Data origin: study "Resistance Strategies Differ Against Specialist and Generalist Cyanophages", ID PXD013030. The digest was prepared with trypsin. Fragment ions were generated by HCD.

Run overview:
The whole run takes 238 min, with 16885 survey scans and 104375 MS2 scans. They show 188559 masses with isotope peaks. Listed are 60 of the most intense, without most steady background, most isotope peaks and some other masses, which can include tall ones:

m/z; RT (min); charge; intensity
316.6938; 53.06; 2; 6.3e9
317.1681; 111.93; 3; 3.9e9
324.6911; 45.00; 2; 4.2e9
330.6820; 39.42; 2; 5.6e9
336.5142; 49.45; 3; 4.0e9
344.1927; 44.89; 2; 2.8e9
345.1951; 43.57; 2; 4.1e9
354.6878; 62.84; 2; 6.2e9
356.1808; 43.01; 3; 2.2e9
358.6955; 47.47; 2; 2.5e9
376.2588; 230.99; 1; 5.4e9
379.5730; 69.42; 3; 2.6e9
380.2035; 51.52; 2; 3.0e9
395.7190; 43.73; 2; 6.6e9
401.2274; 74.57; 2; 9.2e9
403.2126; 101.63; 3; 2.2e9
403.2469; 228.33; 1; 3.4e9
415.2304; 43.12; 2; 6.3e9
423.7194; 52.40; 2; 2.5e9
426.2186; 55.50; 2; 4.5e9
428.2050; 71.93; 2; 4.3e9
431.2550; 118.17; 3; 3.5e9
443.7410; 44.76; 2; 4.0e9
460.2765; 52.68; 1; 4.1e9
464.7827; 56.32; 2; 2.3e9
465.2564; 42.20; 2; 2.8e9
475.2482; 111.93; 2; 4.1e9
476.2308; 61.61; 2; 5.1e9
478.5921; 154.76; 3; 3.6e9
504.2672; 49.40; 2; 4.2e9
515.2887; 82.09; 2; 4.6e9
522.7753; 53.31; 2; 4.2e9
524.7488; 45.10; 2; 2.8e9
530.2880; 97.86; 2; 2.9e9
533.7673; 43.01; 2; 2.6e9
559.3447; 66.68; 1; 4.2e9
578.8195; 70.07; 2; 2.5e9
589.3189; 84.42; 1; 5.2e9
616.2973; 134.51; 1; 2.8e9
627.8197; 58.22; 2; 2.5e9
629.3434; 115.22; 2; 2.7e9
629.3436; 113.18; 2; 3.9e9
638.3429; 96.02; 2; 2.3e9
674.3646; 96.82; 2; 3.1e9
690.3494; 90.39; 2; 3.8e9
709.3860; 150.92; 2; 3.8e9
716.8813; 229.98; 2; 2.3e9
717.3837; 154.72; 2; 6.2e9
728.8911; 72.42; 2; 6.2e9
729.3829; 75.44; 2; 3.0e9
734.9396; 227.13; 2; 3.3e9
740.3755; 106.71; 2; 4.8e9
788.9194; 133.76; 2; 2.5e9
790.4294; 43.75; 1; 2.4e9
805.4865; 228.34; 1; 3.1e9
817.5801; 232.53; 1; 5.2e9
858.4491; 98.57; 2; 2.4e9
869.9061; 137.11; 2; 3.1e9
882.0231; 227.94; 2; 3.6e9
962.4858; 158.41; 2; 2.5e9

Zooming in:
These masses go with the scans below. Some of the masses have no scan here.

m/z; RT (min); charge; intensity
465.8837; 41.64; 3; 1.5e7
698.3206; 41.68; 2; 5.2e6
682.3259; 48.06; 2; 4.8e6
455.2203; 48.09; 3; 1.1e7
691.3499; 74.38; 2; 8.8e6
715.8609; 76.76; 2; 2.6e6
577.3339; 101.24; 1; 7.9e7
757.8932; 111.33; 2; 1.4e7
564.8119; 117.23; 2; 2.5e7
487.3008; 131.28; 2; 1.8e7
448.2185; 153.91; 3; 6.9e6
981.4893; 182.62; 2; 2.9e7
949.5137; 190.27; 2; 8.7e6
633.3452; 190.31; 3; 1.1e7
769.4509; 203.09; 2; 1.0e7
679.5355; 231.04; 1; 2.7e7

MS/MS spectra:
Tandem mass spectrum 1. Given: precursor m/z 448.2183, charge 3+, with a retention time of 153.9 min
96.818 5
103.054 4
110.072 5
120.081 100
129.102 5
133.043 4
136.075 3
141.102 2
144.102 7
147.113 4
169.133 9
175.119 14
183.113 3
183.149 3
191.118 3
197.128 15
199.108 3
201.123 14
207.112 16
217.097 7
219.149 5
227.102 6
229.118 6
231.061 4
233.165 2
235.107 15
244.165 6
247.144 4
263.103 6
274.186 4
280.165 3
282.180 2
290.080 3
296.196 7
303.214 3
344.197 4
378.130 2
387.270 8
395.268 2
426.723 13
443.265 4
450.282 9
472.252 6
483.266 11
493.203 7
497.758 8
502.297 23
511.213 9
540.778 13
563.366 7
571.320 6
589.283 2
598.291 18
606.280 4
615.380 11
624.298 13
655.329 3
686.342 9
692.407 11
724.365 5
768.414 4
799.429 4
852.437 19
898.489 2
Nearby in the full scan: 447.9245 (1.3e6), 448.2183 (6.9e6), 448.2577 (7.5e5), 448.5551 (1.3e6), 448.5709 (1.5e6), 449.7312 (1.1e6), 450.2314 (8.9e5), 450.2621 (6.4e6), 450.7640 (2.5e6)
Candidates, best first:
- FDDIC[+57.0215]EIFKR: very strong, 99%
Identified fragments:
* 175.12 = y1
* 303.21 = y2
* 450.28 = y3
* 563.37 = y4
* 692.41 = y5
* 852.44 = y6
* 426.72 = y6(2+)
* 483.27 = y7(2+)
* 540.78 = y8(2+)
* 598.29 = y9(2+)
* 263.10 = b2
* 378.13 = b3
* 589.28 = y9-H2O(2+)
* 235.11 = a2
* 201.12 = int DI-CO
* 229.12 = int DI
* 231.06 = int DD
* 290.08 = int C[+57.0215]E
* 120.08 = imm(F)
* 133.04 = imm(C(cam))

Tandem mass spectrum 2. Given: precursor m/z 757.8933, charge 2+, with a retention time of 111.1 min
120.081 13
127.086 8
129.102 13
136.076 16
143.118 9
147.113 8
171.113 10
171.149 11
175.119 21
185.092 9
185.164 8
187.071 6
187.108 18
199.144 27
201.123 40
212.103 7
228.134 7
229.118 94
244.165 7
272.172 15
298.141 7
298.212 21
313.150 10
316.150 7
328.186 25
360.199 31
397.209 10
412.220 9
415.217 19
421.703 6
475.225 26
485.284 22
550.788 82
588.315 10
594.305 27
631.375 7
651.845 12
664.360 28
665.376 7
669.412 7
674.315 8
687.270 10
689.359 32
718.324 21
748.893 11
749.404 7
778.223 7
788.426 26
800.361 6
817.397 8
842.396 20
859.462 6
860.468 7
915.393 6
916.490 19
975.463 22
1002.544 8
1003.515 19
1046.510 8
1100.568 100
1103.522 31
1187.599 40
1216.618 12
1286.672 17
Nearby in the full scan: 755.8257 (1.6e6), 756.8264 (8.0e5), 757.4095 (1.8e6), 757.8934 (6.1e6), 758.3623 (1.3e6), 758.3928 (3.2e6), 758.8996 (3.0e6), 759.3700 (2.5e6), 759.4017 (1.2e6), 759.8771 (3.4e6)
Candidates, best first:
- VEVSPSGAVTLN[+0.9840]GQR: very strong, 99%
Identified fragments:
* 175.12 = y1
* 360.20 = y3
* 475.23 = y4
* 588.32 = y5
* 689.36 = y6
* 788.43 = y7
* 859.46 = y8
* 916.49 = y9
* 1003.52 = y10
* 1100.57 = y11
* 550.79 = y11(2+)
* 1187.60 = y12
* 594.31 = y12(2+)
* 1286.67 = y13
* 229.12 = b2
* 328.19 = b3
* 415.22 = b4
* 397.21 = b4-H2O
* 201.12 = a2
* 748.89 = parent-H2O(2+)
* 143.12 = int AV-CO
* 171.11 = int AV
* 185.09 = int SP
* 187.11 = int VS
* 228.13 = int GAV
* 298.14 = int EVS-H2O
* 313.15 = int PSGA
* 316.15 = int EVS
* 412.22 = int PSGAV
* 860.47 = y8 M+1

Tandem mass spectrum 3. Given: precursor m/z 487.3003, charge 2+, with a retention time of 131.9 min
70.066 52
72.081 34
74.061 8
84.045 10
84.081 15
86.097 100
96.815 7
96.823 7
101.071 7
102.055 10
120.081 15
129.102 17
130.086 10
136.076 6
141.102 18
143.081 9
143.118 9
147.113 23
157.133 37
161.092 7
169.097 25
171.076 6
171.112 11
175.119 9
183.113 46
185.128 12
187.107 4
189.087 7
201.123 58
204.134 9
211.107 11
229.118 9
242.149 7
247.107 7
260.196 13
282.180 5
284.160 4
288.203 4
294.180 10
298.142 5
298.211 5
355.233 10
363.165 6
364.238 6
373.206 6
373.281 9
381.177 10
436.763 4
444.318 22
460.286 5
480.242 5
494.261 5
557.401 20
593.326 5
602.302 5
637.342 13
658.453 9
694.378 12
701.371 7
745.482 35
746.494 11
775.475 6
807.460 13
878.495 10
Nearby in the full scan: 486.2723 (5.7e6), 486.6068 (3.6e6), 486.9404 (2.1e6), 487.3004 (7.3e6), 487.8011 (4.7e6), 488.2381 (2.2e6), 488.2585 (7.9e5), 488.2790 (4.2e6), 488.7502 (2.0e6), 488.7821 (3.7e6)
Candidates, best first:
- EVSTLALLK: very strong, 99%
Identified fragments:
* 147.11 = y1
* 260.20 = y2
* 373.28 = y3
* 444.32 = y4
* 557.40 = y5
* 658.45 = y6
* 745.48 = y7
* 229.12 = b2
* 129.10 = y1-H2O
* 130.09 = y1-NH3
* 364.24 = y7-H2O(2+)
* 211.11 = b2-H2O
* 298.14 = b3-H2O
* 102.06 = a1
* 201.12 = a2
* 157.13 = int LA-CO
* 161.09 = int ST-CO
* 169.10 = int VS-H2O
* 171.08 = int ST-H2O
* 185.13 = int LA
* 187.11 = int VS
* 189.09 = int ST
* 298.21 = int LAL
* 373.21 = int STLA
* 72.08 = imm(V)
* 74.06 = imm(T)
* 84.05 = imm(E-H2O)
* 84.08 = imm(K-NH3)
* 86.10 = imm(L/I)

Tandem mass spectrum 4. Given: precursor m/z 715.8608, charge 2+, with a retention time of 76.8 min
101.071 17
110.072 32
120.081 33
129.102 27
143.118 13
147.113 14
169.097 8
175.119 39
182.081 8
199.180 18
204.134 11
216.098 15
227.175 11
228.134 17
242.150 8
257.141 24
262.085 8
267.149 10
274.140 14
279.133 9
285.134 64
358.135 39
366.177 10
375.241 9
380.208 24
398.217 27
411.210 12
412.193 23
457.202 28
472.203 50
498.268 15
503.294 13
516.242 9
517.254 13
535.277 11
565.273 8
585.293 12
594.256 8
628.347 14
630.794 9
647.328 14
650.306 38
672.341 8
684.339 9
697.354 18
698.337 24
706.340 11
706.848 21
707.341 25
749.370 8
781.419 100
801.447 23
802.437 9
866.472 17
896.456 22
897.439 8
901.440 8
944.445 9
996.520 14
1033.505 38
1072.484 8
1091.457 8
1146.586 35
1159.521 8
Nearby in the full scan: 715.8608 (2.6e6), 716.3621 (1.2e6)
Candidates, best first:
- HFIHDPVSPPER: very strong, 99%
Identified fragments:
* 175.12 = y1
* 498.27 = y4
* 585.29 = y5
* 781.42 = y7
* 896.46 = y8
* 1033.51 = y9
* 517.25 = y9(2+)
* 1146.59 = y10
* 647.33 = y11(2+)
* 285.13 = b2
* 398.22 = b3
* 535.28 = b4
* 650.31 = b5
* 380.21 = b3-H2O
* 257.14 = a2
* 706.85 = parent-H2O(2+)
* 707.34 = parent-NH3(2+)
* 366.18 = int IHD
* 110.07 = imm(H)
* 120.08 = imm(F)

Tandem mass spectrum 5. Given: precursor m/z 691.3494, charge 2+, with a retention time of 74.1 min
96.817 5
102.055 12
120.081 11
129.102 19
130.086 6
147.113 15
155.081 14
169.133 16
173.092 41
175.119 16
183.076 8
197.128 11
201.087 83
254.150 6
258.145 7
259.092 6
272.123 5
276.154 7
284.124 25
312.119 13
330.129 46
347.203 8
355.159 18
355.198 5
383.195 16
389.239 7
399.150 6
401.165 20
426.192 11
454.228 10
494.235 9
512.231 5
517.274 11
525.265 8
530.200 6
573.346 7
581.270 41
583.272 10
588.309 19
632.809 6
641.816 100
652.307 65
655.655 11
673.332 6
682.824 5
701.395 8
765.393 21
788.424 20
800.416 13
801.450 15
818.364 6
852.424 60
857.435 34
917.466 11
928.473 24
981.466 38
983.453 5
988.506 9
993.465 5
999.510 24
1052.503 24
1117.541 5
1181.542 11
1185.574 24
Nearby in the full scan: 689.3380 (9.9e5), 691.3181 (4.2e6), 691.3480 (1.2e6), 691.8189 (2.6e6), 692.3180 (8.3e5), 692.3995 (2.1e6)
Candidates, best first:
- VPGEAAGPNAELEK: very strong, 99%
Identified fragments:
* 147.11 = y1
* 276.15 = y2
* 389.24 = y3
* 800.42 = y7
* 857.44 = y8
* 928.47 = y9
* 999.51 = y10
* 1185.57 = y12
* 641.82 = y13(2+)
* 197.13 = b2
* 254.15 = b3
* 383.20 = b4
* 454.23 = b5
* 525.27 = b6
* 993.47 = b11
* 129.10 = y1-H2O
* 130.09 = y1-NH3
* 258.15 = y2-H2O
* 632.81 = y13-H2O(2+)
* 169.13 = a2
* 355.20 = a4
* 272.12 = int EAA
* 284.12 = int PGE
* 355.16 = int PGEA
* 102.06 = imm(E)
Likely co-fragmented peptide: AEEAESLASM[+15.9949]TAR (2+, m/z 691.32): y1 175.12, b2 201.09, b3 330.13, y3 347.20, b4 401.17, y5 581.27, y6 652.31, y7 765.39, y8 852.42, y9 981.47, y10 1052.50, y11 1181.54

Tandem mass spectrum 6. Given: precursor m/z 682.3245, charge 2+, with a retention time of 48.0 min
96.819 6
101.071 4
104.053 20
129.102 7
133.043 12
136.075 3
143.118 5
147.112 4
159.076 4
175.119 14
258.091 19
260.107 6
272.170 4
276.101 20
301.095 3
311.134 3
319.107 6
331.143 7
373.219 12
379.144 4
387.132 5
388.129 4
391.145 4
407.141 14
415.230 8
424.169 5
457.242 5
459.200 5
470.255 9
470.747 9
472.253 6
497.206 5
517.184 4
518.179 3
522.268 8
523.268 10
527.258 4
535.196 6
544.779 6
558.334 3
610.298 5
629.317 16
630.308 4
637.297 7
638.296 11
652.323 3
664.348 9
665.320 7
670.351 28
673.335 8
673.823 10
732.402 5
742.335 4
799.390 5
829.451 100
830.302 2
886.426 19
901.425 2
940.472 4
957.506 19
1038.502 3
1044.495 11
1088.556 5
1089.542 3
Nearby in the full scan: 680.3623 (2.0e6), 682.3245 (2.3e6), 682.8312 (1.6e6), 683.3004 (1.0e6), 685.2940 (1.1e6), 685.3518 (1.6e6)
Candidates, best first:
- GSMMQPSSGKPTR: very strong, 99%
Identified fragments:
* 175.12 = y1
* 373.22 = y3
* 558.33 = y5
* 732.40 = y7
* 829.45 = y8
* 415.23 = y8(2+)
* 957.51 = y9
* 1088.56 = y10
* 544.78 = y10(2+)
* 610.30 = y11(2+)
* 276.10 = b3
* 407.14 = b4
* 535.20 = b5
* 470.26 = y9-H2O(2+)
* 470.75 = y9-NH3(2+)
* 258.09 = b3-H2O
* 517.18 = b5-H2O
* 379.14 = a4
* 260.11 = int MQ
* 391.15 = int MMQ
* 457.24 = int PSSGK
* 101.07 = imm(Q)
* 104.05 = imm(M)

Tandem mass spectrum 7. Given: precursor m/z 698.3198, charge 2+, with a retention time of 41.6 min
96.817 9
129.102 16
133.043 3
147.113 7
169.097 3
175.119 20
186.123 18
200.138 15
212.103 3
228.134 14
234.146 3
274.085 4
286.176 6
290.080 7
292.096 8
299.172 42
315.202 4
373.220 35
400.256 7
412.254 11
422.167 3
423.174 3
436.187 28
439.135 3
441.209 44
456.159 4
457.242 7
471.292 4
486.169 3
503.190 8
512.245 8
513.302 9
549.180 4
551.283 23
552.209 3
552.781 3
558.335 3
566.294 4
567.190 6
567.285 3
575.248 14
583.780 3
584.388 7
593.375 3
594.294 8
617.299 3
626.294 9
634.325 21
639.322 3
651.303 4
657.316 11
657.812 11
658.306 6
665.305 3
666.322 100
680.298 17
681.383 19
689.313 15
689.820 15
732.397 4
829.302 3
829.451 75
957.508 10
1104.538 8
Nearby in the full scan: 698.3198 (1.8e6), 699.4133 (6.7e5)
Against scan 6, the neutral mass is about 31.99 Da heavier. Shared peaks include that scan's y1, y3, y5, y7, y8 and y9. Shifted by that mass, divided by the ion's charge: scan 6's b4 to 439.14, b5 to 567.19, y11(2+) to 626.29.
Candidates, best first:
- GSM[+15.9949]M[+15.9949]QPSSGKPTR: very strong, 99%
Identified fragments:
* 175.12 = y1
* 373.22 = y3
* 558.34 = y5
* 732.40 = y7
* 829.45 = y8
* 957.51 = y9
* 1104.54 = y10
* 552.78 = y10(2+)
* 626.29 = y11(2+)
* 292.10 = b3
* 439.14 = b4
* 567.19 = b5
* 594.29 = y11-CH4SO(2+)
* 274.09 = b3-H2O
* 503.19 = b5-CH4SO
* 549.18 = b5-H2O
* 666.32 = parent-CH4SO(2+)
* 689.31 = parent-H2O(2+)
* 457.24 = int PSSGK
* 689.82 = parent-H2O(2+) M+1

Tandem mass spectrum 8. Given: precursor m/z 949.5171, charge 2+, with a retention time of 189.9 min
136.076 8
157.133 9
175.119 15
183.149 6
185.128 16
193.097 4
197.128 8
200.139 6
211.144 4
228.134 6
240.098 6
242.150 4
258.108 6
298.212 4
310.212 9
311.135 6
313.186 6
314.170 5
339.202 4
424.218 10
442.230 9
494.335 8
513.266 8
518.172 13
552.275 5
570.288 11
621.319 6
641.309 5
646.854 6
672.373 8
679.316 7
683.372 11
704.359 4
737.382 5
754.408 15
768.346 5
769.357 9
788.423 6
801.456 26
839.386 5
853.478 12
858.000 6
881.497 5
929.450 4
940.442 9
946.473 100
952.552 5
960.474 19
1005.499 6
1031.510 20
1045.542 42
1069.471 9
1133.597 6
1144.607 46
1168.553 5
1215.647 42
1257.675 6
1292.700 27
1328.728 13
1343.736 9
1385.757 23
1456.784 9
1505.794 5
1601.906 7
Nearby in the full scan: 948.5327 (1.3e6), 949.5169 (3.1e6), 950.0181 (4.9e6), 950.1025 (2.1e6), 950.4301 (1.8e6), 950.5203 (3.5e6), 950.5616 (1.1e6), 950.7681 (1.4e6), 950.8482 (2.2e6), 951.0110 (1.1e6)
Candidates, best first:
- ALEQAGLAVVPGLAFGNDR: strong, 90%
Identified fragments:
* 175.12 = y1
* 679.32 = y6
* 946.47 = y9
* 1045.54 = y10
* 1144.61 = y11
* 1215.65 = y12
* 1328.73 = y13
* 1385.76 = y14
* 1456.78 = y15
* 185.13 = b2
* 314.17 = b3
* 442.23 = b4
* 513.27 = b5
* 570.29 = b6
* 683.37 = b7
* 754.41 = b8
* 853.48 = b9
* 952.55 = b10
* 929.45 = y9-NH3
* 424.22 = b4-H2O
* 552.28 = b6-H2O
* 737.38 = b8-NH3
* 157.13 = a2
* 197.13 = int VP
* 240.10 = int EQ-H2O
* 242.15 = int AGL
* 258.11 = int EQ
* 313.19 = int AGLA
* 339.20 = int PGLA

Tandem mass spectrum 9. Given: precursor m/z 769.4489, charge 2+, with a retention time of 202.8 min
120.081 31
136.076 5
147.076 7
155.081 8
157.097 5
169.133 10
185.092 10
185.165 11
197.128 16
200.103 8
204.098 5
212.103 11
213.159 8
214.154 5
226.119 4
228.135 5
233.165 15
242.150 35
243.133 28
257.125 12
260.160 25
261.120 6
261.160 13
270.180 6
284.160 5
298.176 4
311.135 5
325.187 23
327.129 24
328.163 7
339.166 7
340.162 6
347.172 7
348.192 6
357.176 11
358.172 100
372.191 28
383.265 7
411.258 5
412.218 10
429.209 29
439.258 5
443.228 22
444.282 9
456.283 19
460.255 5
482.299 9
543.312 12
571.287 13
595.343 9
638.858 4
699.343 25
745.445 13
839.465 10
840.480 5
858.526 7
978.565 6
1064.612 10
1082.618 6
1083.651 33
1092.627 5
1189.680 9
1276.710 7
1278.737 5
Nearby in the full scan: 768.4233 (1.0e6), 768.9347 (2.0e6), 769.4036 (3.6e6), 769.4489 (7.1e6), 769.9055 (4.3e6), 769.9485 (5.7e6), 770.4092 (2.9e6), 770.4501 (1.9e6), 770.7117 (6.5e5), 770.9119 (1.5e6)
Candidates, best first:
- VIGLLNTQGVSPVQL: strong, 90%
Identified fragments:
* 260.16 = y2
* 456.28 = y4
* 543.31 = y5
* 213.16 = b2
* 270.18 = b3
* 383.27 = b4
* 1082.62 = b11
* 1278.74 = b13
* 242.15 = y2-H2O
* 243.13 = y2-NH3
* 439.26 = y4-NH3
* 978.57 = b10-NH3
* 1064.61 = b11-H2O
* 185.17 = a2

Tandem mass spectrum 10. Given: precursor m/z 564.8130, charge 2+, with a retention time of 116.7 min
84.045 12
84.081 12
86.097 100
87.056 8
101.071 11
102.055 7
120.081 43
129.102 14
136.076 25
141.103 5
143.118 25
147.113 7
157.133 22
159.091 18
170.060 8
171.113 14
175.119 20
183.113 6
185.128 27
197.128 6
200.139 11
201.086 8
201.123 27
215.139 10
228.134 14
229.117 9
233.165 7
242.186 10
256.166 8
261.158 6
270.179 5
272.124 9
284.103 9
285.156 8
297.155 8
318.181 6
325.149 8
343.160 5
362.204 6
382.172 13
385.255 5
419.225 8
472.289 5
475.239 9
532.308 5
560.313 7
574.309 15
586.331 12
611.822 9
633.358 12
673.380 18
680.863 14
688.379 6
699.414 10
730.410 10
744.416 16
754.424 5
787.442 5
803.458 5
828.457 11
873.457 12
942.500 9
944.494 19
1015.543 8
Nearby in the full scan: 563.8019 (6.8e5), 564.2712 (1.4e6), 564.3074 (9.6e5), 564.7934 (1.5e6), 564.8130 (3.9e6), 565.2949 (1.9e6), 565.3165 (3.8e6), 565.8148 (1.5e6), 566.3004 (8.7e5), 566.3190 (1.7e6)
Candidates, best first:
- IAAEAVVWNR: very strong, 99%
Identified fragments:
* 175.12 = y1
* 475.24 = y3
* 574.31 = y4
* 673.38 = y5
* 744.42 = y6
* 873.46 = y7
* 944.49 = y8
* 185.13 = b2
* 256.17 = b3
* 157.13 = a2
* 270.18 = int AVV
* 272.12 = int AAE
* 343.16 = int AAEA
* 84.05 = imm(E-H2O)
* 86.10 = imm(L/I)
* 87.06 = imm(N)
* 102.06 = imm(E)
* 159.09 = imm(W)

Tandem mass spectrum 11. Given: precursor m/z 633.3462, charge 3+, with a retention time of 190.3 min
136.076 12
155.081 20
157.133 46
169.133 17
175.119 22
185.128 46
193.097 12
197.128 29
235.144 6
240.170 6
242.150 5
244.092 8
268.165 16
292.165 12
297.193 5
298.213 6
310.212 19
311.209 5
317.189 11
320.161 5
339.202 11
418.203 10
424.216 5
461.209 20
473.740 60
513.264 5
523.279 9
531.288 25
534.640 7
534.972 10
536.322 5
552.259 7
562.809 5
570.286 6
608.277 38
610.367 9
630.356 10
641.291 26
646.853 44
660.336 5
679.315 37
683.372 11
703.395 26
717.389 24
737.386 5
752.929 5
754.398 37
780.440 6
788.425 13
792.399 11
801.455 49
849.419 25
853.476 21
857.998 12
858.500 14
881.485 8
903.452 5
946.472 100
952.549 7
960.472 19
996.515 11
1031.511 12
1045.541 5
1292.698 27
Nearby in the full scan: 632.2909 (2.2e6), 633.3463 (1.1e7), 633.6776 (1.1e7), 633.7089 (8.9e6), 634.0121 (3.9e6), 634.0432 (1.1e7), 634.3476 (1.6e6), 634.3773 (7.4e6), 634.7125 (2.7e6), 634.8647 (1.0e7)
Same neutral mass as scan 8, in a different charge state and at about the same time. The peaks in common include that scan's b6, b7, b9, b10, y1, y6, y9 and y10.
Candidates, best first:
- ALEQAGLAVVPGLAFGNDR: strong, 90%
Identified fragments:
* 175.12 = y1
* 461.21 = y4
* 608.28 = y5
* 679.32 = y6
* 792.40 = y7
* 849.42 = y8
* 946.47 = y9
* 473.74 = y9(2+)
* 1045.54 = y10
* 523.28 = y10(2+)
* 185.13 = b2
* 513.26 = b5
* 570.29 = b6
* 683.37 = b7
* 853.48 = b9
* 952.55 = b10
* 424.22 = b4-H2O
* 737.39 = b8-NH3
* 157.13 = a2
* 155.08 = int PG
* 169.13 = int VP-CO
* 197.13 = int VP
* 242.15 = int AGL
* 268.17 = int PGL
* 339.20 = int PGLA
Likely co-fragmented peptide: AILPVLPAKDTFPYVVR (3+, m/z 633.71): b3 298.21, y4 536.32, y6 780.44, y7 881.49, y8 996.52, y11 1292.70

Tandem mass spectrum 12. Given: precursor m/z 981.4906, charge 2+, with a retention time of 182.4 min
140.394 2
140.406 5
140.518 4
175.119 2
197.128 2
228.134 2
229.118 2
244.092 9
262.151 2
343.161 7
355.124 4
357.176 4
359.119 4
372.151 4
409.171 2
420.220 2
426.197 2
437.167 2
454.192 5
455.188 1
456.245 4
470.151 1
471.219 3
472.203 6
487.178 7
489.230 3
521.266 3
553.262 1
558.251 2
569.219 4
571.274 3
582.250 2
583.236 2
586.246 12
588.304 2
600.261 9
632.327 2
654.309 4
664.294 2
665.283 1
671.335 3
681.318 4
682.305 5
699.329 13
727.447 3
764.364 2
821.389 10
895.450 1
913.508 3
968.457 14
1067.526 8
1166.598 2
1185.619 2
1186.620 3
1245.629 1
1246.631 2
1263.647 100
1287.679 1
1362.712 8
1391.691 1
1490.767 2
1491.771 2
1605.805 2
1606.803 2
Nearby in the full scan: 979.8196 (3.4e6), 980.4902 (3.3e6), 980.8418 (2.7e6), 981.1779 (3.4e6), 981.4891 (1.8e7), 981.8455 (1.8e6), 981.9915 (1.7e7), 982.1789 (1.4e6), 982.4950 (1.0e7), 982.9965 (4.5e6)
Candidates, best first:
- IDQDQVPVVFGGWTSASR: very strong, 99%
Identified fragments:
* 175.12 = y1
* 262.15 = y2
* 420.22 = y4
* 521.27 = y5
* 764.36 = y7
* 821.39 = y8
* 968.46 = y9
* 1067.53 = y10
* 1166.60 = y11
* 1263.65 = y12
* 632.33 = y12(2+)
* 1362.71 = y13
* 1490.77 = y14
* 1605.81 = y15
* 229.12 = b2
* 357.18 = b3
* 472.20 = b4
* 600.26 = b5
* 699.33 = b6
* 895.45 = b8
* 1245.63 = y12-H2O
* 1246.63 = y12-NH3
* 454.19 = b4-H2O
* 582.25 = b5-H2O
* 583.24 = b5-NH3
* 681.32 = b6-H2O
* 682.31 = b6-NH3
* 671.34 = a6
* 197.13 = int VP
* 228.13 = int QV
* 244.09 = int DQ
* 343.16 = int DQV
* 359.12 = int DQD
* 372.15 = int QDQ
* 471.22 = int QDQV
* 487.18 = int DQDQ
* 1491.77 = y14 M+1
* 1606.80 = y15 M+1

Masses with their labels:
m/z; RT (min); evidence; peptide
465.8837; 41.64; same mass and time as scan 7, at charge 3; GSM[+15.9949]M[+15.9949]QPSSGKPTR
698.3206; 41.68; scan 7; GSM[+15.9949]M[+15.9949]QPSSGKPTR
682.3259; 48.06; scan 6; GSMMQPSSGKPTR
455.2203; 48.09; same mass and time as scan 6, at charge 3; GSMMQPSSGKPTR
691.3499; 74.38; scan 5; VPGEAAGPNAELEK
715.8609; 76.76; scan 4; HFIHDPVSPPER
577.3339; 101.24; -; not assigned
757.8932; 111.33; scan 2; VEVSPSGAVTLN[+0.9840]GQR
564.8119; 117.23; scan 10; IAAEAVVWNR
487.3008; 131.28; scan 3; EVSTLALLK
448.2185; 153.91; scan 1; FDDIC[+57.0215]EIFKR
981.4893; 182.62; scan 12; IDQDQVPVVFGGWTSASR
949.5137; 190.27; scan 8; ALEQAGLAVVPGLAFGNDR
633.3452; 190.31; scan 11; ALEQAGLAVVPGLAFGNDR
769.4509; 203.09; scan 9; VIGLLNTQGVSPVQL
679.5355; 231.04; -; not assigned